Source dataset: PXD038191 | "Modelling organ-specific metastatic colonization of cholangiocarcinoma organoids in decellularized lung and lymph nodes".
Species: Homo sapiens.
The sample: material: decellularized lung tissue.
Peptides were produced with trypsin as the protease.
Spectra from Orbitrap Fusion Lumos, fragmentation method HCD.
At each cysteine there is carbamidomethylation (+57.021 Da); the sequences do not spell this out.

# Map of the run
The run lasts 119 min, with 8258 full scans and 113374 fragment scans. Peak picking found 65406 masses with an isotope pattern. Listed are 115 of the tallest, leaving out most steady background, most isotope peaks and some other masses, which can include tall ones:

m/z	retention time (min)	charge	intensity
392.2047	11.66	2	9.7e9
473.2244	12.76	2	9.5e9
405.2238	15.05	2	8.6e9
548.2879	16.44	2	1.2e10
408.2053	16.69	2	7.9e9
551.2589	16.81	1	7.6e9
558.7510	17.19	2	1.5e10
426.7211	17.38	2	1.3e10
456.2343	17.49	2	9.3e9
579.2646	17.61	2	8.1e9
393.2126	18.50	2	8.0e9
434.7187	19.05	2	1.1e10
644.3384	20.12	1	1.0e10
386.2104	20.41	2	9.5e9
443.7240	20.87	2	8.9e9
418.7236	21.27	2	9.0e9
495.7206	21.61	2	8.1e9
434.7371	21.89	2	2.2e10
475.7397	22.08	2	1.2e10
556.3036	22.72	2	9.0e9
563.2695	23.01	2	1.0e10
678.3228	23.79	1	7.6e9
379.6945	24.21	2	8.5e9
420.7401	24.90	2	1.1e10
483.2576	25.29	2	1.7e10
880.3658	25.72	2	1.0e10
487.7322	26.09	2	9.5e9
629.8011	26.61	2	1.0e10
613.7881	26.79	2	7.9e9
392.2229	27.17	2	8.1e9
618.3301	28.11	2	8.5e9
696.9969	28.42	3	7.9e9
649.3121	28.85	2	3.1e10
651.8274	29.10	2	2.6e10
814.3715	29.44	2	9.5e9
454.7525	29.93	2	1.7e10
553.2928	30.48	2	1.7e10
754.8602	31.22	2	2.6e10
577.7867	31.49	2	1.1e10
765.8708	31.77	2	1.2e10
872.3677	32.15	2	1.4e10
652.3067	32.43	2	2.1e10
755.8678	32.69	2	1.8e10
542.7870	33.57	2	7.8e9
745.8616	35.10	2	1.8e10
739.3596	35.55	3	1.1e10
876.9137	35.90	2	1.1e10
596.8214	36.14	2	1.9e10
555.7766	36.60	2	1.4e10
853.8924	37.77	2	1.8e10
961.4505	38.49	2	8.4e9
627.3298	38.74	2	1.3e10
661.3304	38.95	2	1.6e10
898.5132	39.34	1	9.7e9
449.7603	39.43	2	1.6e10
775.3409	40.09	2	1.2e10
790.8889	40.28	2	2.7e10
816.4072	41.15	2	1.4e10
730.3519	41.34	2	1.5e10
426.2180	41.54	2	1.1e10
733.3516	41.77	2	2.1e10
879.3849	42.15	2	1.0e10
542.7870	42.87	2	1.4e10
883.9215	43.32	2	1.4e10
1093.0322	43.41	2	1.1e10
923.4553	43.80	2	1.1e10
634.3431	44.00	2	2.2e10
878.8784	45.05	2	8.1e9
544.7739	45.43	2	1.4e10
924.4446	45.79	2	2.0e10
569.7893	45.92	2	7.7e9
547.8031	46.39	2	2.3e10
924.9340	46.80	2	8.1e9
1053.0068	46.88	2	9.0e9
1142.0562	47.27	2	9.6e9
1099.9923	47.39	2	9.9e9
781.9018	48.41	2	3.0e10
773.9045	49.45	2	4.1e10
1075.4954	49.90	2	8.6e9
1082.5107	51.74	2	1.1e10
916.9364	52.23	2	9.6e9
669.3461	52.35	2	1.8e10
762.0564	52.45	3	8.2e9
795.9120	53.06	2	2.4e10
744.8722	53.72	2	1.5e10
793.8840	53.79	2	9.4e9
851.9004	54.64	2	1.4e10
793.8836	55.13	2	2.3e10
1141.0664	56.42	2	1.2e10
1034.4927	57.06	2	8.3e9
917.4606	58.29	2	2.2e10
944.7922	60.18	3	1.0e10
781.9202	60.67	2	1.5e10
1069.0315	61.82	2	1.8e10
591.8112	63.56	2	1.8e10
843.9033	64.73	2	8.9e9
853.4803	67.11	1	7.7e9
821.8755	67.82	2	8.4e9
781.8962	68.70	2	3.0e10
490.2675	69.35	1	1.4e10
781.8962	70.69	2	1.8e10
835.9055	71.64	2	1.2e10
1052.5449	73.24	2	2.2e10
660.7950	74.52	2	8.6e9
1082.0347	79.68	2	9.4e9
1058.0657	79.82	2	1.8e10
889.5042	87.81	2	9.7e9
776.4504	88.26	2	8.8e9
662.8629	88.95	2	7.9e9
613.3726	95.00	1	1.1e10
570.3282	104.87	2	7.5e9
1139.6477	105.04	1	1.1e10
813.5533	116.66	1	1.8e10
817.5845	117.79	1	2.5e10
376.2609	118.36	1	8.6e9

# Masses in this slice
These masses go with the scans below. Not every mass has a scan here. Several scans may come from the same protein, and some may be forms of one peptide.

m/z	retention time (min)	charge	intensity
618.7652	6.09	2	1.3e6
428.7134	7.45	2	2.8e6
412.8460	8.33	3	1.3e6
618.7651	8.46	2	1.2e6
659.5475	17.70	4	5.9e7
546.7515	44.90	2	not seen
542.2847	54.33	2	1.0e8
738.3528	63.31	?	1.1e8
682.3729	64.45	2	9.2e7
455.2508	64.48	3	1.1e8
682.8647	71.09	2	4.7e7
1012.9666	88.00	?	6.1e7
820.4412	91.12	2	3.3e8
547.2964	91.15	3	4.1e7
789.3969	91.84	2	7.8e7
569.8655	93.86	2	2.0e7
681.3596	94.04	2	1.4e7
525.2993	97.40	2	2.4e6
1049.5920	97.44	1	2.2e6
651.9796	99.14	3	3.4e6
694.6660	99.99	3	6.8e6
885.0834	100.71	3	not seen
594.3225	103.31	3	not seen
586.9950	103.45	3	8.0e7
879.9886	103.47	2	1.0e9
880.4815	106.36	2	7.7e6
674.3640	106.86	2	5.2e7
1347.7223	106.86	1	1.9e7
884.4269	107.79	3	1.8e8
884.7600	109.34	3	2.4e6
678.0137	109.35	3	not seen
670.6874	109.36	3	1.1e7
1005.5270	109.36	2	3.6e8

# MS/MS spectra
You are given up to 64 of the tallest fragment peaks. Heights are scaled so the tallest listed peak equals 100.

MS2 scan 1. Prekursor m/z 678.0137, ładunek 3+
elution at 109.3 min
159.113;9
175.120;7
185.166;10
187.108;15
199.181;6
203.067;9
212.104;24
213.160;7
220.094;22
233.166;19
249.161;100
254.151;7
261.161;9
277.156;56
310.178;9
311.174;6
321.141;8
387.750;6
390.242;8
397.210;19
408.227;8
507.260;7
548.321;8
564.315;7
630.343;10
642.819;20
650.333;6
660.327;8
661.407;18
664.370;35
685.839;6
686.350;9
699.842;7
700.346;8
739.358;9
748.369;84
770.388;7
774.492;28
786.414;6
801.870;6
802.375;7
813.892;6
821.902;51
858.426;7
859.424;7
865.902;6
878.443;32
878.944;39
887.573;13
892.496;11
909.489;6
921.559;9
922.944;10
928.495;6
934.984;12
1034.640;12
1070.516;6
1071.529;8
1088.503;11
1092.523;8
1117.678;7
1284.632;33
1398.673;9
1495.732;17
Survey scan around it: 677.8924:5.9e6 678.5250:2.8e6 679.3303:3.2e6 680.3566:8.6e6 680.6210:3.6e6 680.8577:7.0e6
Suggested sequence: YLIFPNPVCLEPGISYK plus a sodium ion in place of a proton (+21.982 Da), site not determined
Chance of being right: 90%
From: Laminin subunit beta-2 (LAMB2, P55268)
What each peak is:
| m/z | ion |
|---|---|
| 310.18 | y_2+ +YK |
| 397.21 | y_3+ +S |
| 664.37 | y_6+ +PGI |
| 1088.50 | y_9+ +CLE[Cation:Na] |
| 1284.63 | y_11+ +PV |
| 642.82 | y_11++ |
| 1398.67 | y_12+ +N |
| 699.84 | y_12++ |
| 1495.73 | y_13+ +P |
| 748.37 | y_13++ |
| 821.90 | y_14++ +F |
| 878.44 | y_15++ +I |
| 934.98 | y_16++ +L |
| 277.16 | b_2+ +YL |
| 390.24 | b_3+ +I |
| 739.36 | y_13-H2O++ |
| 249.16 | a_2+ |
| 212.10 | int(PN) |
| 233.17 | int(IF-CO) |
| 261.16 | int(IF) |
| 311.17 | int(NPV) |
| 408.23 | int(PNPV) |
| 700.35 | y_12++ 13C |
| 878.94 | y_15++ 13C |

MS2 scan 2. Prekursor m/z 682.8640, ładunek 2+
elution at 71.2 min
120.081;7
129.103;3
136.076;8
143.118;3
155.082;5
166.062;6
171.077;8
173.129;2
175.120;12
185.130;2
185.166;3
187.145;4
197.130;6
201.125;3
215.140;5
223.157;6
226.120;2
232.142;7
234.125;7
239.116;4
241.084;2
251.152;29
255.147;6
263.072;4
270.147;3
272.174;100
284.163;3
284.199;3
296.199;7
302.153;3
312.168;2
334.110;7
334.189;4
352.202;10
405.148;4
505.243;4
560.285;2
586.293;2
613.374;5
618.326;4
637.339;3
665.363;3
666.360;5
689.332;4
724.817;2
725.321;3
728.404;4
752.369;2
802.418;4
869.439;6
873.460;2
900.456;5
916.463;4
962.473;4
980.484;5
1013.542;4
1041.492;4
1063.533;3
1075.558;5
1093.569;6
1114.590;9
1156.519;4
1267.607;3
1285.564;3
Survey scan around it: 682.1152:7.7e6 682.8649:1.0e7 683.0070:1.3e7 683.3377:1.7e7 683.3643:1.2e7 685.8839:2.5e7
Suggested sequence: LHTLGDN[Deamidated]LLDPR
Chance of being right: 99%
From: Laminin subunit beta-2 (LAMB2, P55268)
What each peak is:
| m/z | ion |
|---|---|
| 175.12 | y_1+ +R |
| 272.17 | y_2+ +P |
| 613.37 | y_5+ +LLD |
| 728.40 | y_6+ +N[Deamidated] |
| 900.46 | y_8+ +GD |
| 1013.54 | y_9+ +L |
| 1114.59 | y_10+ +T |
| 251.15 | b_2+ +LH |
| 352.20 | b_3+ +T |
| 637.34 | b_6+ +LGD |
| 752.37 | b_7+ +N[Deamidated] |
| 1093.57 | b_10+ +LLD |
| 255.15 | y_2-NH3+ |
| 334.19 | b_3-H2O+ |
| 1075.56 | b_10-H2O+ |
| 223.16 | a_2+ |
| 187.15 | int(TL-CO) |
| 197.13 | int(TL-H2O) |
| 215.14 | int(TL) |
| 239.12 | int(HT) |

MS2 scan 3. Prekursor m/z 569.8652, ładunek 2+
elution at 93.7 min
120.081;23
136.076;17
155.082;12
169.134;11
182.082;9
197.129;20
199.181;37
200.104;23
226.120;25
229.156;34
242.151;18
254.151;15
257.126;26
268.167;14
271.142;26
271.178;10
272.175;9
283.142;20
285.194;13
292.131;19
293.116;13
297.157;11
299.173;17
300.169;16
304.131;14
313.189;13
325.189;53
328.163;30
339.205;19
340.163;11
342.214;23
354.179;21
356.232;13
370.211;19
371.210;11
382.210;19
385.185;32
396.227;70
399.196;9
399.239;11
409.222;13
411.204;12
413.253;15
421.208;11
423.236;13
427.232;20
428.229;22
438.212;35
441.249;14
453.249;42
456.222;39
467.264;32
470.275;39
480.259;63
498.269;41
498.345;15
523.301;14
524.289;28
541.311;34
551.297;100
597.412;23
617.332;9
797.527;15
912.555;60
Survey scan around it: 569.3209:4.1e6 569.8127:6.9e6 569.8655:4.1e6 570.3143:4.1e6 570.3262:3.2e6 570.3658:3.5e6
Suggested sequence: LIDSLVLLPR
Chance of being right: 80%
From: Laminin subunit beta-2 (LAMB2, P55268), if the peptide is right
What each peak is:
| m/z | ion |
|---|---|
| 272.18 | y_2+ +PR |
| 498.35 | y_4+ +LL |
| 597.41 | y_5+ +V |
| 797.53 | y_7+ +SL |
| 912.56 | y_8+ +D |
| 199.18 | a_2+ |

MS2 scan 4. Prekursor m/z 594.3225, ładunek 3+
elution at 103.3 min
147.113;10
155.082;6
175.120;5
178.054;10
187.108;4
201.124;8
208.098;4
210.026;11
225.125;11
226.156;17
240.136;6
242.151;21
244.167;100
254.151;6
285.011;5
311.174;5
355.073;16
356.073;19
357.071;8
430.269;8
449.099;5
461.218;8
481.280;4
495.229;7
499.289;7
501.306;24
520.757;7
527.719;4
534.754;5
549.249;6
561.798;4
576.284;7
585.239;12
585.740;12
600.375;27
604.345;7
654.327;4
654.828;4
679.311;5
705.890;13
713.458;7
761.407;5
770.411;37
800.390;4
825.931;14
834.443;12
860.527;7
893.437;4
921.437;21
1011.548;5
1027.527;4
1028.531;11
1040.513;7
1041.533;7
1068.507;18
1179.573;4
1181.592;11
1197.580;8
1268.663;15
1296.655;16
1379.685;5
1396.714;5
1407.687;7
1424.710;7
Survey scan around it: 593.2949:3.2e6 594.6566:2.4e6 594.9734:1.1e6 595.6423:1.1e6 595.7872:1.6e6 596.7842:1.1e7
Suggested sequence: LQEGQTLEFLVASVPK, carrying a sodium ion in place of a proton (+21.982 Da) at an undetermined site
Chance of being right: 90%
From: Laminin subunit beta-2 (LAMB2, P55268)
What each peak is:
| m/z | ion |
|---|---|
| 147.11 | y_1+ +K |
| 244.17 | y_2+ +P |
| 430.27 | y_4+ +SV |
| 501.31 | y_5+ +A |
| 600.38 | y_6+ +V |
| 713.46 | y_7+ +L |
| 860.53 | y_8+ +F |
| 1011.55 | y_9+ +E[Cation:Na] |
| 705.89 | y_13++ |
| 834.44 | y_15++ +QE |
| 242.15 | b_2+ +LQ |
| 770.41 | b_7+ |
| 921.44 | b_8+ +E[Cation:Na] |
| 1068.51 | b_9+ +F |
| 1181.59 | b_10+ +L |
| 226.16 | y_2-H2O+ |
| 604.35 | y_11-H2O++ |
| 761.41 | y_14-H2O++ |
| 825.93 | y_15-NH3++ |
| 225.13 | b_2-NH3+ |
| 893.44 | a_8+ |
| 1040.51 | a_9+ |
| 187.11 | int(SV) |

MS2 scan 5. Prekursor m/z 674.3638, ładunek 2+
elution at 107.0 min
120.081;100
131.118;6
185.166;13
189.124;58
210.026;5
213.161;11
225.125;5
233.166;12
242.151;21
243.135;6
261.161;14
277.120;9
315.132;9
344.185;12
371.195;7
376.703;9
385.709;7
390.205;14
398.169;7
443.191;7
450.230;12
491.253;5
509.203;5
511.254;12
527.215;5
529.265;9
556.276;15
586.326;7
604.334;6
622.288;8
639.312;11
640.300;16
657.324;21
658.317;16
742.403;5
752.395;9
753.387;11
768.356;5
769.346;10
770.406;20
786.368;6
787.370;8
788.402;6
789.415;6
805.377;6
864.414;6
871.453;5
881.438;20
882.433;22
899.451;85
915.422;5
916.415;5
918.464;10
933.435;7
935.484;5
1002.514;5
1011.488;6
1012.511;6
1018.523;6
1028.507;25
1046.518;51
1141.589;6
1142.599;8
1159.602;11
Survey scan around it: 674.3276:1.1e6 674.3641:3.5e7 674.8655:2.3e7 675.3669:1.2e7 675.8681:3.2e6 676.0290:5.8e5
Suggested sequence: LQEGQTLEFLVA
Chance of being right: 98%
From: Laminin subunit beta-2 (LAMB2, P55268)
What each peak is:
| m/z | ion |
|---|---|
| 189.12 | y_2+ +VA |
| 242.15 | b_2+ +LQ |
| 371.20 | b_3+ +E |
| 556.28 | b_5+ +GQ |
| 657.32 | b_6+ +T |
| 770.41 | b_7+ +L |
| 899.45 | b_8+ +E |
| 1046.52 | b_9+ +F |
| 1159.60 | b_10+ +L |
| 225.13 | b_2-NH3+ |
| 639.31 | b_6-H2O+ |
| 640.30 | b_6-NH3+ |
| 752.40 | b_7-H2O+ |
| 753.39 | b_7-NH3+ |
| 881.44 | b_8-H2O+ |
| 1028.51 | b_9-H2O+ |
| 1141.59 | b_10-H2O+ |
| 871.45 | a_8+ |
| 1018.52 | a_9+ |
| 185.17 | int(LV-CO) |
| 213.16 | int(LV) |
| 233.17 | int(FL-CO) |
| 243.14 | int(LE) |
| 261.16 | int(FL) |
| 277.12 | int(EF) |
| 315.13 | int(QEG) |
| 344.19 | int(TLE) |
| 390.21 | int(LEF) |
| 443.19 | int(QEGQ) |
| 491.25 | int(TLEF) |
| 120.08 | imm(F) |
| 882.43 | b_8-H2O+ 13C |
| 1142.60 | b_10-H2O+ 13C |

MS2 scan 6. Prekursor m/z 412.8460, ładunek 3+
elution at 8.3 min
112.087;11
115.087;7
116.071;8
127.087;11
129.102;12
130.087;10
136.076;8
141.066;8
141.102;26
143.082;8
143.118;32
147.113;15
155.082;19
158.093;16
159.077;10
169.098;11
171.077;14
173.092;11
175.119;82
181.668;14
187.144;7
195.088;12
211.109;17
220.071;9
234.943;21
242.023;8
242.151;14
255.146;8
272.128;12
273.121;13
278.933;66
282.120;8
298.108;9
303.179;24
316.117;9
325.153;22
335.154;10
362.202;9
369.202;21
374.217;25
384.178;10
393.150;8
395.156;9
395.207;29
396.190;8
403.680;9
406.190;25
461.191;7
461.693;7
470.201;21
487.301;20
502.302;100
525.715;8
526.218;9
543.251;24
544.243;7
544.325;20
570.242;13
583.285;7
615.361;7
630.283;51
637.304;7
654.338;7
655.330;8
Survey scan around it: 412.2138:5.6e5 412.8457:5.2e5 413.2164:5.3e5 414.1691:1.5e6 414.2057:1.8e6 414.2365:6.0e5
Suggested sequence: PAEDGHSHACR
Chance of being right: 99%
From: Laminin subunit beta-2 (LAMB2, P55268)
What each peak is:
| m/z | ion |
|---|---|
| 175.12 | y_1+ +R |
| 335.15 | y_2+ +C |
| 406.19 | y_3+ +A |
| 543.25 | y_4+ +H |
| 272.13 | y_4++ |
| 630.28 | y_5+ +S |
| 384.18 | y_6++ +H |
| 470.20 | y_8++ +DG |
| 570.24 | y_10++ +AE |
| 169.10 | b_2+ +PA |
| 158.09 | y_1-NH3+ |
| 195.09 | y_3-NH3++ |
| 526.22 | y_4-NH3+ |
| 403.68 | y_7-H2O++ |
| 461.19 | y_8-H2O++ |
| 461.69 | y_8-NH3++ |
| 525.72 | y_9-H2O++ |
| 395.16 | b_4-H2O+ |
| 141.10 | a_2+ |
| 282.12 | int(GHS) |
| 298.11 | int(AED-H2O) |
| 316.12 | int(AED) |
| 112.09 | imm(R-NH3) |

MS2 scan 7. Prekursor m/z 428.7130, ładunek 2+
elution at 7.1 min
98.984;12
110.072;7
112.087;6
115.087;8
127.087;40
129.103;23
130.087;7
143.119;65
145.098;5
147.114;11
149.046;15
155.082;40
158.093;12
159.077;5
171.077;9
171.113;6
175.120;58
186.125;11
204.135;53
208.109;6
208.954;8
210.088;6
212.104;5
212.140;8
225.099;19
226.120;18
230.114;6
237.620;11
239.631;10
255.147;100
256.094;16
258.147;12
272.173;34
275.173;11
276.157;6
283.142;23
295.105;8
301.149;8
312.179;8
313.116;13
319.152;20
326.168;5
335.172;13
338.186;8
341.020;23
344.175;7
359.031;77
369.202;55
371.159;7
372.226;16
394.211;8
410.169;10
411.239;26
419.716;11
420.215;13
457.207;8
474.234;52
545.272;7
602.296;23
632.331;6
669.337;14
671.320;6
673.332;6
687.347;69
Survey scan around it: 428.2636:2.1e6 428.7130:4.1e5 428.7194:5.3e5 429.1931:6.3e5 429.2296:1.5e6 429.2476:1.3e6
Suggested sequence: unknown

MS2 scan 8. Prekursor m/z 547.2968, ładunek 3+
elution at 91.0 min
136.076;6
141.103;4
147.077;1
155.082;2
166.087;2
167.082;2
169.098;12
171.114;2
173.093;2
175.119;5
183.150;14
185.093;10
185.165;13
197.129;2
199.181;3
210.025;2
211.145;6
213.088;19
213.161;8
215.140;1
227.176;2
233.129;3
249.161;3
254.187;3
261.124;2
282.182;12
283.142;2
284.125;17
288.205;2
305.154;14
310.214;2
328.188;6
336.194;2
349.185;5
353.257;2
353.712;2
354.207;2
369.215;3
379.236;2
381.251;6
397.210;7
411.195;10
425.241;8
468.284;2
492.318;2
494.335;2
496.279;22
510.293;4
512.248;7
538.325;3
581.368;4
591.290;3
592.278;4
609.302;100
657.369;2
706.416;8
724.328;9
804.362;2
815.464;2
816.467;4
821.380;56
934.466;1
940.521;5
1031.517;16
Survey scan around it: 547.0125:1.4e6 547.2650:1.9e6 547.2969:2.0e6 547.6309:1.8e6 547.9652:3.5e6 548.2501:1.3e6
Suggested sequence: VLDPAIPIPDPYSSR
Chance of being right: 99%
From: Laminin subunit beta-2 (LAMB2, P55268)
What each peak is:
| m/z | ion |
|---|---|
| 175.12 | y_1+ +R |
| 349.19 | y_3+ +SS |
| 512.25 | y_4+ +Y |
| 609.30 | y_5+ +P |
| 305.15 | y_5++ |
| 724.33 | y_6+ +D |
| 821.38 | y_7+ +P |
| 411.20 | y_7++ |
| 934.47 | y_8+ +I |
| 1031.52 | y_9+ +P |
| 213.16 | b_2+ +VL |
| 328.19 | b_3+ +D |
| 425.24 | b_4+ +P |
| 496.28 | b_5+ +A |
| 706.42 | b_7+ +IP |
| 591.29 | y_5-H2O+ |
| 592.28 | y_5-NH3+ |
| 804.36 | y_7-NH3+ |
| 185.17 | a_2+ |
| 468.28 | a_5+ |
| 141.10 | int(PA-CO) |
| 169.10 | int(PA) |
| 183.15 | int(IP-CO) |
| 185.09 | int(DP-CO) |
| 211.15 | int(IP) |
| 213.09 | int(DP) |
| 233.13 | int(PY-CO) |
| 261.12 | int(PY) |
| 282.18 | int(PAI) |
| 284.13 | int(DPA) |
| 379.24 | int(PAIP) |
| 397.21 | int(LDPA) |
| 492.32 | int(PAIPI) |
| 136.08 | imm(Y) |

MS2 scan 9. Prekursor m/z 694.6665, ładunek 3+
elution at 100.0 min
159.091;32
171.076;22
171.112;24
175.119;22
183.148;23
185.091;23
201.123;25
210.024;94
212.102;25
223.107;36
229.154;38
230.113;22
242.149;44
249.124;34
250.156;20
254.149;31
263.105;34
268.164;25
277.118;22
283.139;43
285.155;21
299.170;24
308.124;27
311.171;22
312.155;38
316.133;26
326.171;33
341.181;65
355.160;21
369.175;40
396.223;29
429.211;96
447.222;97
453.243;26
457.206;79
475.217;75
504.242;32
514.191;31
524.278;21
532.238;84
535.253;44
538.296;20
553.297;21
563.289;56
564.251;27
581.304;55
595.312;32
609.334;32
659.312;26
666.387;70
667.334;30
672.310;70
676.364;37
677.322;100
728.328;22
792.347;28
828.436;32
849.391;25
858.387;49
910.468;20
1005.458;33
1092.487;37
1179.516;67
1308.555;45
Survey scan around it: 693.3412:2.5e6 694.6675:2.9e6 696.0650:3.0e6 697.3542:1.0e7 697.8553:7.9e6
Suggested sequence: QTGVLGAFESSFWHMQEK
Chance of being right: 95%
From: Laminin subunit beta-2 (LAMB2, P55268)
What each peak is:
| m/z | ion |
|---|---|
| 535.25 | y_4+ |
| 672.31 | y_5+ +H |
| 858.39 | y_6+ +W |
| 1005.46 | y_7+ +F |
| 1092.49 | y_8+ +S |
| 1179.52 | y_9+ +S |
| 1308.56 | y_10+ +E |
| 728.33 | y_11++ +F |
| 792.35 | y_13++ +GA |
| 230.11 | b_2+ +QT |
| 212.10 | b_2-H2O+ |
| 369.18 | b_4-NH3+ |
| 538.30 | b_6-H2O+ |
| 609.33 | b_7-H2O+ |
| 242.15 | int(LGA) |
| 159.09 | imm(W) |

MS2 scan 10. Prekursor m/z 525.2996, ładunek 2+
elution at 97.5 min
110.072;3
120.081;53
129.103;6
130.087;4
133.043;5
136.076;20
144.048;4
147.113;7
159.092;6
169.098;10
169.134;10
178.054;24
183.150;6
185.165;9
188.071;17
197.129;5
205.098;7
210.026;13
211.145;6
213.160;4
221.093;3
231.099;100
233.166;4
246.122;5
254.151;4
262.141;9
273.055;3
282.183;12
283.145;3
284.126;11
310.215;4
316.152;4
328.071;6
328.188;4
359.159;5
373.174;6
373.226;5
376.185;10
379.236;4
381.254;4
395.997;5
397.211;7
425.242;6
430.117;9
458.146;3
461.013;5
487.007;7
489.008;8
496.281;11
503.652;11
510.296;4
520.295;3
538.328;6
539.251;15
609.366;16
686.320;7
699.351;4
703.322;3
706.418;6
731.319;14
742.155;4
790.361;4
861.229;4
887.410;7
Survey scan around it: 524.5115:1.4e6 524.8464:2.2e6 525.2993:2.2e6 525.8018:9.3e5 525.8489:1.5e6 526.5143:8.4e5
Compared with scan 8, the neutral mass is about 590.28 Da lighter. Shared peaks include that scan's b_2+, b_3+, b_4+, b_5+ and b_7+. Moved by the same mass: that scan's y_7+ to 231.10 (y_2+ here).
Suggested sequence: VLDPAIPIPD
Chance of being right: 99%
From: Laminin subunit beta-2 (LAMB2, P55268)
What each peak is:
| m/z | ion |
|---|---|
| 231.10 | y_2+ +PD |
| 213.16 | b_2+ +VL |
| 328.19 | b_3+ +D |
| 425.24 | b_4+ +P |
| 496.28 | b_5+ +A |
| 609.37 | b_6+ +I |
| 706.42 | b_7+ +P |
| 185.17 | a_2+ |
| 282.18 | int(PAI) |
| 284.13 | int(DPA) |
| 379.24 | int(PAIP) |
| 397.21 | int(LDPA) |

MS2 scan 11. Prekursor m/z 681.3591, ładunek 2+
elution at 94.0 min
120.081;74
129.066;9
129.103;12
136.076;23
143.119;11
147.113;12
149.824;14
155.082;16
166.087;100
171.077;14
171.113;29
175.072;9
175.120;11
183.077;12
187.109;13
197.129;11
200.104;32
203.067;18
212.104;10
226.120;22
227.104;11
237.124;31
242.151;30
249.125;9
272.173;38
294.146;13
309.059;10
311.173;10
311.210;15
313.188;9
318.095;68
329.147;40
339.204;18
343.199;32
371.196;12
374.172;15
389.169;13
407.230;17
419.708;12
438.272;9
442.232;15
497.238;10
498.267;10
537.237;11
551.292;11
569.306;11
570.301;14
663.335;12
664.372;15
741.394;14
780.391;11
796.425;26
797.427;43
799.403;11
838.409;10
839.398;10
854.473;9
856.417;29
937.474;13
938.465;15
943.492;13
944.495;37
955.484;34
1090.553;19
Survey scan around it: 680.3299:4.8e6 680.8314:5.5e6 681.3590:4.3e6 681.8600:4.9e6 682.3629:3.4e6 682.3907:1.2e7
Suggested sequence: AQELQQTGVLGAF
Chance of being right: 99%
From: Laminin subunit beta-2 (LAMB2, P55268)
What each peak is:
| m/z | ion |
|---|---|
| 166.09 | y_1+ +F |
| 237.12 | y_2+ +A |
| 294.15 | y_3+ +G |
| 407.23 | y_4+ +L |
| 664.37 | y_7+ +TGV |
| 200.10 | b_2+ +AQ |
| 329.15 | b_3+ +E |
| 442.23 | b_4+ +L |
| 799.40 | b_7+ +QQT |
| 856.42 | b_8+ +G |
| 955.48 | b_9+ +V |
| 183.08 | b_2-NH3+ |
| 838.41 | b_8-H2O+ |
| 839.40 | b_8-NH3+ |
| 937.47 | b_9-H2O+ |
| 938.47 | b_9-NH3+ |
| 242.15 | int(LGA) |
| 371.20 | int(QEL) |
| 120.08 | imm(F) |

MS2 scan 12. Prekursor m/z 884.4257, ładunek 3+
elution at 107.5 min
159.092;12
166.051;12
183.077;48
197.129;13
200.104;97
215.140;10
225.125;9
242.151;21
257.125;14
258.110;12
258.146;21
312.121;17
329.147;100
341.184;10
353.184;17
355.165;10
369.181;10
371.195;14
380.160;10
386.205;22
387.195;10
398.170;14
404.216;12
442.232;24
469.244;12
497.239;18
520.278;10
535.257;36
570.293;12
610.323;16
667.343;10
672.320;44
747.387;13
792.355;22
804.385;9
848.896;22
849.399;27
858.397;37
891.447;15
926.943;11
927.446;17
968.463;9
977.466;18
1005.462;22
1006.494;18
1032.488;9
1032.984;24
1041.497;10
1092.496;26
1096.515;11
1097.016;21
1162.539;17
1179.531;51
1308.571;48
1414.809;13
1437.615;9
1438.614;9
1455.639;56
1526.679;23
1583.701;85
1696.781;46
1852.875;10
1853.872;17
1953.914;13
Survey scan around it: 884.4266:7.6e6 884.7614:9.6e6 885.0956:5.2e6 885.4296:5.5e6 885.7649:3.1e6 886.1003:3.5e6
Against scan 9, the neutral mass is about 569.28 Da heavier. The peaks in common include scan 9's y_4+, y_5+, y_6+, y_7+, y_8+, y_9+, y_10+ and y_13++.
Suggested sequence: AQELQQTGVLGAFESSFWHMQEK
Chance of being right: 99%
From: Laminin subunit beta-2 (LAMB2, P55268)
What each peak is:
| m/z | ion |
|---|---|
| 404.22 | y_3+ +QEK |
| 535.26 | y_4+ +M |
| 672.32 | y_5+ +H |
| 858.40 | y_6+ +W |
| 1005.46 | y_7+ +F |
| 1092.50 | y_8+ +S |
| 1179.53 | y_9+ +S |
| 1308.57 | y_10+ +E |
| 1455.64 | y_11+ +F |
| 1526.68 | y_12+ +A |
| 1583.70 | y_13+ +G |
| 792.36 | y_13++ |
| 1696.78 | y_14+ +L |
| 848.90 | y_14++ |
| 1852.88 | y_16+ +GV |
| 926.94 | y_16++ |
| 1953.91 | y_17+ +T |
| 977.47 | y_17++ |
| 1041.50 | y_18++ +Q |
| 200.10 | b_2+ +AQ |
| 329.15 | b_3+ +E |
| 442.23 | b_4+ +L |
| 570.29 | b_5+ +Q |
| 258.15 | y_2-H2O+ |
| 386.21 | y_3-H2O+ |
| 1438.61 | y_11-NH3+ |
| 968.46 | y_17-H2O++ |
| 1032.49 | y_18-H2O++ |
| 1032.98 | y_18-NH3++ |
| 1096.52 | y_19-H2O++ |
| 1097.02 | y_19-NH3++ |
| 183.08 | b_2-NH3+ |
| 312.12 | b_3-NH3+ |
| 242.15 | int(LQ) |
| 257.13 | int(QQ) |
| 258.11 | int(QE) |
| 353.18 | int(QEL-H2O) |
| 371.20 | int(QEL) |
| 159.09 | imm(W) |
| 849.40 | y_14++ 13C |
| 927.45 | y_16++ 13C |
| 1853.87 | y_16+ 13C |

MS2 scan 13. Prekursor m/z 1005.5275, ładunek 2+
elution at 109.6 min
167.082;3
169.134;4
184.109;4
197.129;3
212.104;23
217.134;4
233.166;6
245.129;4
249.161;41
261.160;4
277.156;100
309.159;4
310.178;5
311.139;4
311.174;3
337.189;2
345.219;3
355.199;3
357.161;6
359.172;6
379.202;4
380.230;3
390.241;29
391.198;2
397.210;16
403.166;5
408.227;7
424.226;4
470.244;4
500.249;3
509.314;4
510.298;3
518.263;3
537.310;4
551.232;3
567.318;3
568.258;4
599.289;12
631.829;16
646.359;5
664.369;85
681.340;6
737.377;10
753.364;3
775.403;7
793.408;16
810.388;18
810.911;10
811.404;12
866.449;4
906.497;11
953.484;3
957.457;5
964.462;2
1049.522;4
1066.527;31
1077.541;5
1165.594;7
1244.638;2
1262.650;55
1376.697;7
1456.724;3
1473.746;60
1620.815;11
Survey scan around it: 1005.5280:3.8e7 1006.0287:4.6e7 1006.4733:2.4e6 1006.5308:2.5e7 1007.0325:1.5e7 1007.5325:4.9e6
Against scan 1, this peptide measures about 21.98 Da lighter. The peaks in common include that scan's b_2+, b_3+, y_2+, y_3+ and y_6+. Shifted by that mass, divided by the ion's charge: that scan's y_9+ to 1066.53, y_11+ to 1262.65, y_11++ to 631.83, y_12+ to 1376.70, y_13+ to 1473.75.
Suggested sequence: YLIFPNPVCLEPGISYK
Chance of being right: 99%
From: Laminin subunit beta-2 (LAMB2, P55268)
What each peak is:
| m/z | ion |
|---|---|
| 310.18 | y_2+ +YK |
| 397.21 | y_3+ +S |
| 510.30 | y_4+ +I |
| 567.32 | y_5+ +G |
| 664.37 | y_6+ +P |
| 793.41 | y_7+ +E |
| 906.50 | y_8+ +L |
| 1066.53 | y_9+ +C |
| 1165.59 | y_10+ +V |
| 1262.65 | y_11+ +P |
| 631.83 | y_11++ |
| 1376.70 | y_12+ +N |
| 1473.75 | y_13+ +P |
| 737.38 | y_13++ |
| 1620.82 | y_14+ +F |
| 810.91 | y_14++ |
| 277.16 | b_2+ +YL |
| 390.24 | b_3+ +I |
| 537.31 | b_4+ +F |
| 379.20 | y_3-H2O+ |
| 646.36 | y_6-H2O+ |
| 775.40 | y_7-H2O+ |
| 1244.64 | y_11-H2O+ |
| 1456.72 | y_13-NH3+ |
| 249.16 | a_2+ |
| 509.31 | a_4+ |
| 169.13 | int(PV-CO) |
| 184.11 | int(PN-CO) |
| 197.13 | int(PV) |
| 212.10 | int(PN) |
| 217.13 | int(FP-CO) |
| 233.17 | int(IF-CO) |
| 245.13 | int(FP) |
| 261.16 | int(IF) |
| 309.16 | int(PNP) |
| 311.17 | int(NPV) |
| 355.20 | int(PGIS) |
| 357.16 | int(PVC) |
| 359.17 | int(FPN) |
| 403.17 | int(CLE) |
| 408.23 | int(PNPV) |
| 470.24 | int(PVCL) |
| 518.26 | int(PGISY) |
| 568.26 | int(PNPVC) |
| 599.29 | int(PVCLE) |
| 681.34 | int(PNPVCL) |

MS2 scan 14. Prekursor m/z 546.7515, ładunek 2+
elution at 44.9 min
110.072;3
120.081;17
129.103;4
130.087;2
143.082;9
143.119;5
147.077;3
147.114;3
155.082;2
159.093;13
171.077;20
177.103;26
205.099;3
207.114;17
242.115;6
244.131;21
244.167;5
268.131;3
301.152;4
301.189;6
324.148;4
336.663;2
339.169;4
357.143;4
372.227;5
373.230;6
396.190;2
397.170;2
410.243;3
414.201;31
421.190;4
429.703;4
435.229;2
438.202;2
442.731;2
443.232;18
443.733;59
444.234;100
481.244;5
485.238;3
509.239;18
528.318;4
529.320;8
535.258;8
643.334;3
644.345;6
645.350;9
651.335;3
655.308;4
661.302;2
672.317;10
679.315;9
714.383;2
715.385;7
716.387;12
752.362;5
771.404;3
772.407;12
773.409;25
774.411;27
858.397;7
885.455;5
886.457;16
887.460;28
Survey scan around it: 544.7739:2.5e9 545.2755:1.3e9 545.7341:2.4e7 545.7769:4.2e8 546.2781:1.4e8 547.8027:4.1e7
Suggested sequence: SFWHMQEK
Chance of being right: 50%
From: Laminin subunit beta-2 (LAMB2, P55268), if the peptide is right
What each peak is:
| m/z | ion |
|---|---|
| 147.11 | y_1+ +K |
| 535.26 | y_4+ +MQE |
| 268.13 | y_4++ |
| 672.32 | y_5+ +H |
| 336.66 | y_5++ |
| 858.40 | y_6+ +W |
| 429.70 | y_6++ |
| 421.19 | b_3+ +SFW |
| 129.10 | y_1-H2O+ |
| 130.09 | y_1-NH3+ |
| 207.11 | a_2+ |
| 110.07 | imm(H) |
| 120.08 | imm(F) |
| 159.09 | imm(W) |

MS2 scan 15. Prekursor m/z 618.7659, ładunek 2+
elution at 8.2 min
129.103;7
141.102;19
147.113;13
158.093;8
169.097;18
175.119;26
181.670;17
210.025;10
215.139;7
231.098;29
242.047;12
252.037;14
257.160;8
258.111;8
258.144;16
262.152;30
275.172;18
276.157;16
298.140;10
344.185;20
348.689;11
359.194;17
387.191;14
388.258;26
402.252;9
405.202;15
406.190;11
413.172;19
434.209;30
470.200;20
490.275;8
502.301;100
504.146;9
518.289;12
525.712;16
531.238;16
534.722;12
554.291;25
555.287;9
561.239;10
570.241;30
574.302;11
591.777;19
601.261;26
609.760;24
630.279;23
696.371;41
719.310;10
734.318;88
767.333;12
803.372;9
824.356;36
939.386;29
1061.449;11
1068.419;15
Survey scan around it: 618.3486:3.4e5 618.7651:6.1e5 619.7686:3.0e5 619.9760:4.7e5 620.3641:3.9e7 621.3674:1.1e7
The same neutral mass as scan 6, at another charge and at about the same time. Shared peaks include scan 6's b_2+, y_1+, y_3+, y_5+, y_8++ and y_10++.
Suggested sequence: PAEDGHSHACR
Chance of being right: 99%
From: Laminin subunit beta-2 (LAMB2, P55268)
What each peak is:
| m/z | ion |
|---|---|
| 175.12 | y_1+ +R |
| 406.19 | y_3+ +AC |
| 630.28 | y_5+ +SH |
| 767.33 | y_6+ +H |
| 824.36 | y_7+ +G |
| 939.39 | y_8+ +D |
| 470.20 | y_8++ |
| 1068.42 | y_9+ +E |
| 534.72 | y_9++ |
| 570.24 | y_10++ +A |
| 169.10 | b_2+ +PA |
| 298.14 | b_3+ +E |
| 413.17 | b_4+ +D |
| 158.09 | y_1-NH3+ |
| 525.71 | y_9-H2O++ |
| 561.24 | y_10-H2O++ |
| 141.10 | a_2+ |
| 609.76 | precursor-H2O++ |

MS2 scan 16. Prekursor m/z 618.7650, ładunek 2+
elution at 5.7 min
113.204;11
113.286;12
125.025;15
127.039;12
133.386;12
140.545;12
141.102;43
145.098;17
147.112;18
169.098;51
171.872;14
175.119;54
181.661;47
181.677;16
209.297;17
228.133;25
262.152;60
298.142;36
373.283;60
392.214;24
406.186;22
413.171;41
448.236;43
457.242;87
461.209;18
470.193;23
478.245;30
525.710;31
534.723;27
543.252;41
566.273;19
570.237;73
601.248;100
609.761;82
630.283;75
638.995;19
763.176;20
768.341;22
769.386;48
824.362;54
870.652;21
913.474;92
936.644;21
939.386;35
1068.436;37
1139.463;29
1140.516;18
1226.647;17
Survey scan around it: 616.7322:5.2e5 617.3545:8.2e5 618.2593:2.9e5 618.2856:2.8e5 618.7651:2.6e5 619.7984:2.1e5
Same neutral mass as scan 6, in a different charge state, but 3 min earlier. Shared peaks include scan 6's b_2+, y_1+, y_3+, y_4+, y_5+ and y_10++.
Suggested sequence: PAEDGHSHACR
Chance of being right: 99%
From: Laminin subunit beta-2 (LAMB2, P55268)
What each peak is:
| m/z | ion |
|---|---|
| 175.12 | y_1+ +R |
| 406.19 | y_3+ +AC |
| 543.25 | y_4+ +H |
| 630.28 | y_5+ +S |
| 824.36 | y_7+ +GH |
| 939.39 | y_8+ +D |
| 1068.44 | y_9+ +E |
| 534.72 | y_9++ |
| 1139.46 | y_10+ +A |
| 570.24 | y_10++ |
| 169.10 | b_2+ +PA |
| 298.14 | b_3+ +E |
| 413.17 | b_4+ +D |
| 470.19 | b_5+ +G |
| 525.71 | y_9-H2O++ |
| 141.10 | a_2+ |
| 609.76 | precursor-H2O++ |

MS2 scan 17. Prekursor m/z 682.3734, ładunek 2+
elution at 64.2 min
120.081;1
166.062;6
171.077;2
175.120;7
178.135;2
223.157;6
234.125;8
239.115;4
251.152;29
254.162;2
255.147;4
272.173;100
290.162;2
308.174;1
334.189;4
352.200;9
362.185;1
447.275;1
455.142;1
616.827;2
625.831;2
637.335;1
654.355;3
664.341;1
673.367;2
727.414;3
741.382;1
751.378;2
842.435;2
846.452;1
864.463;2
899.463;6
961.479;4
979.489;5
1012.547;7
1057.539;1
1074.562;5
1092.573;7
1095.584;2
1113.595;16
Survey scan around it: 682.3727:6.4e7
Against scan 2, the neutral mass is about 0.98 Da lighter. Recurring here: that scan's b_2+, b_3+, b_6+, y_1+ and y_2+. Moved by the same mass: scan 2's b_7+ to 751.38, b_10+ to 1092.57, y_6+ to 727.41, y_8+ to 899.46, y_9+ to 1012.55.
Suggested sequence: LHTLGDNLLDPR
Chance of being right: 99%
From: Laminin subunit beta-2 (LAMB2, P55268)
What each peak is:
| m/z | ion |
|---|---|
| 175.12 | y_1+ +R |
| 272.17 | y_2+ +P |
| 727.41 | y_6+ |
| 842.44 | y_7+ +D |
| 899.46 | y_8+ +G |
| 1012.55 | y_9+ +L |
| 1113.60 | y_10+ +T |
| 625.83 | y_11++ +H |
| 251.15 | b_2+ +LH |
| 352.20 | b_3+ +T |
| 637.34 | b_6+ +LGD |
| 751.38 | b_7+ +N |
| 864.46 | b_8+ +L |
| 1092.57 | b_10+ +LD |
| 254.16 | y_2-H2O+ |
| 255.15 | y_2-NH3+ |
| 1095.58 | y_10-H2O+ |
| 616.83 | y_11-H2O++ |
| 334.19 | b_3-H2O+ |
| 447.28 | b_4-H2O+ |
| 846.45 | b_8-H2O+ |
| 1074.56 | b_10-H2O+ |
| 223.16 | a_2+ |
| 673.37 | precursor-H2O++ |
| 239.12 | int(HT) |

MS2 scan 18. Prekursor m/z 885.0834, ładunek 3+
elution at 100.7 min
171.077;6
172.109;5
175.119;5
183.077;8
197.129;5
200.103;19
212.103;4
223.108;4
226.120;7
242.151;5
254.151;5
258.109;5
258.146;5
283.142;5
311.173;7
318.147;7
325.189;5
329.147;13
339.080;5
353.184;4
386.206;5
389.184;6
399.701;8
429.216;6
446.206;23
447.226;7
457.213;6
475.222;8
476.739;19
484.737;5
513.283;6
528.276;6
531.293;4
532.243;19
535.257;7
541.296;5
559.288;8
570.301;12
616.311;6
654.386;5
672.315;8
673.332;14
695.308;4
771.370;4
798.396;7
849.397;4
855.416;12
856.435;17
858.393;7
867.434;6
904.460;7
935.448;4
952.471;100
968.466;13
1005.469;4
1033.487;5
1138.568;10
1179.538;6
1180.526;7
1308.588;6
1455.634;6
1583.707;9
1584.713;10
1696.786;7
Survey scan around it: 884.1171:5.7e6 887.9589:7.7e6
Compared with scan 12, the neutral mass is about 1.97 Da heavier. Shared peaks include that scan's y_4+, y_5+, y_7+, y_9+, y_10+, y_11+, y_13+ and y_14+.
Suggested sequence: AQELQ[Deamidated]Q[Deamidated]TGVLGAFESSFWHMQEK
Chance of being right: 75%
Could also be: AQELQQ[Deamidated]TGVLGAFESSFWHMQEK selected as M+1 - 5%
Deamidation and a 13C precursor both add about 1 Da.
From: Laminin subunit beta-2 (LAMB2, P55268), if the peptide is right
What each peak is, assuming the first:
| m/z | ion |
|---|---|
| 535.26 | y_4+ |
| 672.32 | y_5+ +H |
| 1005.47 | y_7+ +FW |
| 1179.54 | y_9+ +SS |
| 1308.59 | y_10+ +E |
| 1455.63 | y_11+ +F |
| 1583.71 | y_13+ +GA |
| 1696.79 | y_14+ +L |
| 200.10 | b_2+ +AQ |
| 329.15 | b_3+ +E |
| 858.39 | b_8+ |
| 258.15 | y_2-H2O+ |
| 386.21 | y_3-H2O+ |
| 968.47 | y_17-H2O++ |
| 1033.49 | y_18-NH3++ |
| 183.08 | b_2-NH3+ |
| 1180.53 | b_21-H2O++ |
| 172.11 | a_2+ |
| 242.15 | int(LGA) |
| 1584.71 | y_13+ 13C |

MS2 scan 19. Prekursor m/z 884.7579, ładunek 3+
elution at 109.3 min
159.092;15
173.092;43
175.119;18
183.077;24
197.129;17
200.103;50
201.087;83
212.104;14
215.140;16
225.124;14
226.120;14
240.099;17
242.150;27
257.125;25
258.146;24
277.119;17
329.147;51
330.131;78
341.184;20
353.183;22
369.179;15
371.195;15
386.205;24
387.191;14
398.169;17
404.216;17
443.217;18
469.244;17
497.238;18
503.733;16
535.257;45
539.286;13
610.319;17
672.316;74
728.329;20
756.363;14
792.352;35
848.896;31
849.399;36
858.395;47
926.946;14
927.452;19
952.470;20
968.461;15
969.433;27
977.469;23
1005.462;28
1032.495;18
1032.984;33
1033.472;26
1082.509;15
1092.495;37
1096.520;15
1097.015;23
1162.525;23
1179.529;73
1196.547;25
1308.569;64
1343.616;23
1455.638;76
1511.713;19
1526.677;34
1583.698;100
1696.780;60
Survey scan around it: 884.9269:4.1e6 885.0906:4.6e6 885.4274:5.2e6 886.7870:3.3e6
Suggested sequence: AQELQQTGVLGAFESSFWHMQEK selected as M+1
Chance of being right: 55%
Could also be: AQ[Deamidated]ELQQTGVLGAFESSFWHMQEK - 15%; AQELQQ[Deamidated]TGVLGAFESSFWHMQEK - 5%; AQELQ[Deamidated]QTGVLGAFESSFWHMQEK - 5%
From: Laminin subunit beta-2 (LAMB2, P55268)
What each peak is, assuming the first:
| m/z | ion |
|---|---|
| 404.22 | y_3+ +QEK |
| 535.26 | y_4+ +M |
| 672.32 | y_5+ +H |
| 858.40 | y_6+ +W |
| 1005.46 | y_7+ +F |
| 1092.50 | y_8+ +S |
| 1179.53 | y_9+ +S |
| 1308.57 | y_10+ +E |
| 1455.64 | y_11+ +F |
| 728.33 | y_11++ |
| 1526.68 | y_12+ +A |
| 1583.70 | y_13+ +G |
| 792.35 | y_13++ |
| 1696.78 | y_14+ +L |
| 848.90 | y_14++ |
| 926.95 | y_16++ +GV |
| 977.47 | y_17++ +T |
| 200.10 | b_2+ +AQ |
| 329.15 | b_3+ +E |
| 258.15 | y_2-H2O+ |
| 386.21 | y_3-H2O+ |
| 387.19 | y_3-NH3+ |
| 968.46 | y_17-H2O++ |
| 1032.50 | y_18-H2O++ |
| 1032.98 | y_18-NH3++ |
| 1096.52 | y_19-H2O++ |
| 1097.02 | y_19-NH3++ |
| 183.08 | b_2-NH3+ |
| 242.15 | int(LQ) |
| 257.13 | int(QQ) |
| 277.12 | int(FE) |
| 353.18 | int(QEL-H2O) |
| 371.20 | int(QEL) |
| 159.09 | imm(W) |
| 849.40 | y_14++ 13C |
| 927.45 | y_16++ 13C |

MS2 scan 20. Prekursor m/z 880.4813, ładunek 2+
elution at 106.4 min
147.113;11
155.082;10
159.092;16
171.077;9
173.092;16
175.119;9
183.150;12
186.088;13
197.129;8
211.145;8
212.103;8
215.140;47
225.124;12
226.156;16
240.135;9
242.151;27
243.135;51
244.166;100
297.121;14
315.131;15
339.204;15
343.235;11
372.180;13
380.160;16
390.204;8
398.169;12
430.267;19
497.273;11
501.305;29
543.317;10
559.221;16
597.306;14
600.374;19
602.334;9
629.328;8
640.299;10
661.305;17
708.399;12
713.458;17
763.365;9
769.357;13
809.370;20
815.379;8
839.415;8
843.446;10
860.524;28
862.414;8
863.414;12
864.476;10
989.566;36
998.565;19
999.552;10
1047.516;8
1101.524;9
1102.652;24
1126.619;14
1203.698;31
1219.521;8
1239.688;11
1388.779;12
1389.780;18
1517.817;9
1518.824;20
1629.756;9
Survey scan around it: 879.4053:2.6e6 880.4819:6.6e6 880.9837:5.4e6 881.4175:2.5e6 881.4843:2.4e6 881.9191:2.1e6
Against scan 4, this peptide measures about 21.00 Da lighter. Shared peaks include that scan's y_1+, y_2+, y_4+, y_5+, y_6+, y_7+ and y_8+.
Suggested sequence: LQ[Deamidated]EGQTLEFLVASVPK
Chance of being right: 95%
From: Laminin subunit beta-2 (LAMB2, P55268)
What each peak is:
| m/z | ion |
|---|---|
| 147.11 | y_1+ +K |
| 244.17 | y_2+ +P |
| 343.24 | y_3+ +V |
| 430.27 | y_4+ +S |
| 501.31 | y_5+ +A |
| 600.37 | y_6+ +V |
| 713.46 | y_7+ +L |
| 860.52 | y_8+ +F |
| 989.57 | y_9+ +E |
| 1102.65 | y_10+ +L |
| 1203.70 | y_11+ +T |
| 1388.78 | y_13+ +GQ |
| 1517.82 | y_14+ +E |
| 243.14 | b_2+ +LQ[Deamidated] |
| 372.18 | b_3+ +E |
| 226.16 | y_2-H2O+ |
| 543.32 | y_10-NH3++ |
| 225.12 | b_2-H2O+ |
| 640.30 | b_6-H2O+ |
| 215.14 | a_2+ |
| 186.09 | int(GQ) |
| 197.13 | int(VP) |
| 297.12 | int(EGQ-H2O) |
| 315.13 | int(EGQ) |
| 390.20 | int(LEF) |
| 1389.78 | y_13+ 13C |

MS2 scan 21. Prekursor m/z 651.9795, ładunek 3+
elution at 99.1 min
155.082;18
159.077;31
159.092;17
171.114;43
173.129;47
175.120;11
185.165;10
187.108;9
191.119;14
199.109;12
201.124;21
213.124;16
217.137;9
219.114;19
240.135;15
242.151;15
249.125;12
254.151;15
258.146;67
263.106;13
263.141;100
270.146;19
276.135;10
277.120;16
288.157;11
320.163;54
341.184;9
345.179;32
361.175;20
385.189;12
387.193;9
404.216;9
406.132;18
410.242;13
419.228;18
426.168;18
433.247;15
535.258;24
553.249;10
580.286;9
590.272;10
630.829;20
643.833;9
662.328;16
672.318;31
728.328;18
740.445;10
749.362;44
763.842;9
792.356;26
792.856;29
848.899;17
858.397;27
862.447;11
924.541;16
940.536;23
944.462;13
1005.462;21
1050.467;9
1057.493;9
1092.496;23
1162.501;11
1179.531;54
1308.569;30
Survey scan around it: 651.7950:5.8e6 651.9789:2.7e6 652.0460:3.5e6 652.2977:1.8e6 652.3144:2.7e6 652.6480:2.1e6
Relative to scan 9, this peptide measures about 128.06 Da lighter. Shared peaks include scan 9's y_5+, y_6+, y_7+, y_8+, y_9+, y_10+, y_11++ and y_13++.
Suggested sequence: TGVLGAFESSFWHMQEK
Chance of being right: 99%
From: Laminin subunit beta-2 (LAMB2, P55268)
What each peak is:
| m/z | ion |
|---|---|
| 404.22 | y_3+ +QEK |
| 535.26 | y_4+ +M |
| 672.32 | y_5+ +H |
| 858.40 | y_6+ +W |
| 1005.46 | y_7+ +F |
| 1092.50 | y_8+ +S |
| 1179.53 | y_9+ +S |
| 590.27 | y_9++ |
| 1308.57 | y_10+ +E |
| 728.33 | y_11++ +F |
| 763.84 | y_12++ +A |
| 792.36 | y_13++ +G |
| 848.90 | y_14++ +L |
| 159.08 | b_2+ +TG |
| 258.15 | b_3+ +V |
| 387.19 | y_3-NH3+ |
| 1162.50 | y_9-NH3+ |
| 240.14 | b_3-H2O+ |
| 410.24 | b_5-H2O+ |
| 242.15 | int(LGA) |
| 276.14 | int(GAF) |
| 159.09 | imm(W) |
| 792.86 | y_13++ 13C |

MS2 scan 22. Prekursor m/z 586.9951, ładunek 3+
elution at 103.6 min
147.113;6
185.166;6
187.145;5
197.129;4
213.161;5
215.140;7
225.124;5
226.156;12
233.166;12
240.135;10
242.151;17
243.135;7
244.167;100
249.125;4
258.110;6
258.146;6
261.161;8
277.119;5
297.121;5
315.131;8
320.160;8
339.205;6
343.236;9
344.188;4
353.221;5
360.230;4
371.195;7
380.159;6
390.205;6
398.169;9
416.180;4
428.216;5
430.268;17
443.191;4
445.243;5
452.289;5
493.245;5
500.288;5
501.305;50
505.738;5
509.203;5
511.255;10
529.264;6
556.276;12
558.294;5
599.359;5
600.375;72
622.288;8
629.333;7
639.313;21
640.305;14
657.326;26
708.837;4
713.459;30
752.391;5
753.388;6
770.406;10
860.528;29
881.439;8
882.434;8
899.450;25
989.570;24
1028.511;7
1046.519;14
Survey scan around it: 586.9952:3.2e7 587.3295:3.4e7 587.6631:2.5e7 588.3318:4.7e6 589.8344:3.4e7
Against scan 20, this peptide measures about 0.98 Da lighter. The peaks in common include scan 20's y_2+, y_3+, y_4+, y_5+, y_6+, y_7+, y_8+ and y_9+. Shifted by that mass: scan 20's b_2+ to 242.15, b_3+ to 371.20.
Suggested sequence: LQEGQTLEFLVASVPK
Chance of being right: 99%
From: Laminin subunit beta-2 (LAMB2, P55268)
What each peak is:
| m/z | ion |
|---|---|
| 147.11 | y_1+ +K |
| 244.17 | y_2+ +P |
| 343.24 | y_3+ +V |
| 430.27 | y_4+ +S |
| 501.31 | y_5+ +A |
| 600.38 | y_6+ +V |
| 713.46 | y_7+ +L |
| 860.53 | y_8+ +F |
| 989.57 | y_9+ +E |
| 242.15 | b_2+ +LQ |
| 371.20 | b_3+ +E |
| 428.22 | b_4+ +G |
| 556.28 | b_5+ +Q |
| 657.33 | b_6+ +T |
| 770.41 | b_7+ +L |
| 899.45 | b_8+ +E |
| 1046.52 | b_9+ +F |
| 226.16 | y_2-H2O+ |
| 225.12 | b_2-NH3+ |
| 639.31 | b_6-H2O+ |
| 752.39 | b_7-H2O+ |
| 753.39 | b_7-NH3+ |
| 881.44 | b_8-H2O+ |
| 1028.51 | b_9-H2O+ |
| 629.33 | a_6+ |
| 185.17 | int(LV-CO) |
| 187.15 | int(TL-CO) |
| 197.13 | int(VP) |
| 213.16 | int(LV) |
| 215.14 | int(TL) |
| 233.17 | int(FL-CO) |
| 240.14 | int(VAS-H2O) |
| 243.14 | int(LE) |
| 249.13 | int(EF-CO) |
| 258.11 | int(QE) |
| 258.15 | int(VAS) |
| 261.16 | int(FL) |
| 277.12 | int(EF) |
| 297.12 | int(QEG-H2O) |
| 315.13 | int(QEG) |
| 360.23 | int(FLV) |
| 390.21 | int(LEF) |
| 416.18 | int(EGQT) |
| 443.19 | int(QEGQ) |

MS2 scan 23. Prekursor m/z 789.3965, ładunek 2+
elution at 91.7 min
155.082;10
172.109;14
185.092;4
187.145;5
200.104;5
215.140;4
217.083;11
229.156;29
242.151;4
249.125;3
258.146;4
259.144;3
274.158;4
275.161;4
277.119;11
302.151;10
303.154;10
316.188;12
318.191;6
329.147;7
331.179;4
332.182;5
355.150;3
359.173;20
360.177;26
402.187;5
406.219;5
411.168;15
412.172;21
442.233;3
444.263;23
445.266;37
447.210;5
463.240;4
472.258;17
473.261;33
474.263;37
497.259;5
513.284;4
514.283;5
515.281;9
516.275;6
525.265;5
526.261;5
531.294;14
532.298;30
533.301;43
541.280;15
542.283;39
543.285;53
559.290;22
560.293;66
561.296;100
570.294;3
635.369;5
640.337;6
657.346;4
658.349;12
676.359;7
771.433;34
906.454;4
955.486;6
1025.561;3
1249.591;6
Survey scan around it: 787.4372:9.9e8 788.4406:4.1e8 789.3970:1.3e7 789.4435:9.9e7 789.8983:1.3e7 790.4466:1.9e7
Suggested sequence: AQELQQTGVLGAFES
Chance of being right: 30%
From: Laminin subunit beta-2 (LAMB2, P55268), if the peptide is right
What each peak is:
| m/z | ion |
|---|---|
| 200.10 | b_2+ +AQ |
| 329.15 | b_3+ +E |
| 442.23 | b_4+ +L |
| 570.29 | b_5+ +Q |
| 955.49 | b_9+ |
| 217.08 | y_2-H2O+ |
| 172.11 | a_2+ |

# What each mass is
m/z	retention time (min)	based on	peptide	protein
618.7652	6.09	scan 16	PAEDGHSHACR	LAMB2
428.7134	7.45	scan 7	unlabelled	-
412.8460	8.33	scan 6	PAEDGHSHACR	LAMB2
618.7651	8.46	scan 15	PAEDGHSHACR	LAMB2
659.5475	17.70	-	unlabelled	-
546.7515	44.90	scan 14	SFWHMQEK (only a guess)	LAMB2, if the peptide is right
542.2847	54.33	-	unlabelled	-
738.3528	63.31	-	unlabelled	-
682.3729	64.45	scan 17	LHTLGDNLLDPR	LAMB2
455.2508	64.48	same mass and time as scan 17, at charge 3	LHTLGDNLLDPR	LAMB2
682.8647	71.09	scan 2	LHTLGDN[Deamidated]LLDPR	LAMB2
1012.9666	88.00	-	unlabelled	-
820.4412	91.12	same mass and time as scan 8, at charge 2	VLDPAIPIPDPYSSR	LAMB2
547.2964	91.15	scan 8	VLDPAIPIPDPYSSR	LAMB2
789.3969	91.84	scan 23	AQELQQTGVLGAFES (only a guess)	LAMB2, if the peptide is right
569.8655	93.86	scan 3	LIDSLVLLPR (uncertain)	LAMB2, if the peptide is right
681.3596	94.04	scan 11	AQELQQTGVLGAF	LAMB2
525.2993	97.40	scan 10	VLDPAIPIPD	LAMB2
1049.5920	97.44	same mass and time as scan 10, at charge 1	VLDPAIPIPD	LAMB2
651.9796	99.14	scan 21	TGVLGAFESSFWHMQEK	LAMB2
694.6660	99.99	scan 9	QTGVLGAFESSFWHMQEK	LAMB2
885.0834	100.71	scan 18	AQELQ[Deamidated]Q[Deamidated]TGVLGAFESSFWHMQEK (uncertain)	LAMB2, if the peptide is right
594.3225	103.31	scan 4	LQEGQTLEFLVASVPK with a sodium ion in place of a proton (+21.982 Da) (unlocalised)	LAMB2
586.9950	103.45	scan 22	LQEGQTLEFLVASVPK	LAMB2
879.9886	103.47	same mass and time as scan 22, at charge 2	LQEGQTLEFLVASVPK	LAMB2
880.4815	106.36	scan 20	LQ[Deamidated]EGQTLEFLVASVPK	LAMB2
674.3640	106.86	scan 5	LQEGQTLEFLVA	LAMB2
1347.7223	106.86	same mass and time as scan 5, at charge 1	LQEGQTLEFLVA	LAMB2
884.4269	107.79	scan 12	AQELQQTGVLGAFESSFWHMQEK	LAMB2
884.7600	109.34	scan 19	AQELQQTGVLGAFESSFWHMQEK selected as M+1 (modification uncertain)	LAMB2
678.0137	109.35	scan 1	YLIFPNPVCLEPGISYK plus a sodium ion in place of a proton (+21.982 Da), site not determined	LAMB2
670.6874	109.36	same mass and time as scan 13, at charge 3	YLIFPNPVCLEPGISYK	LAMB2
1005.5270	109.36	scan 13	YLIFPNPVCLEPGISYK	LAMB2

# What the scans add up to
- Scans 1, 2, 4, 5, 6, 8, 9, 10, 11, 12, 13, 15, 16, 17, 19, 20, 21 and 22: 11 peptides of Laminin subunit beta-2 (LAMB2, P55268). These scans cover residues 221-235, 252-263, 335-345, 602-617, 674-690 and 1215-1237 of its 1798 residues. Scans 3, 14, 18 and 23 may belong here too.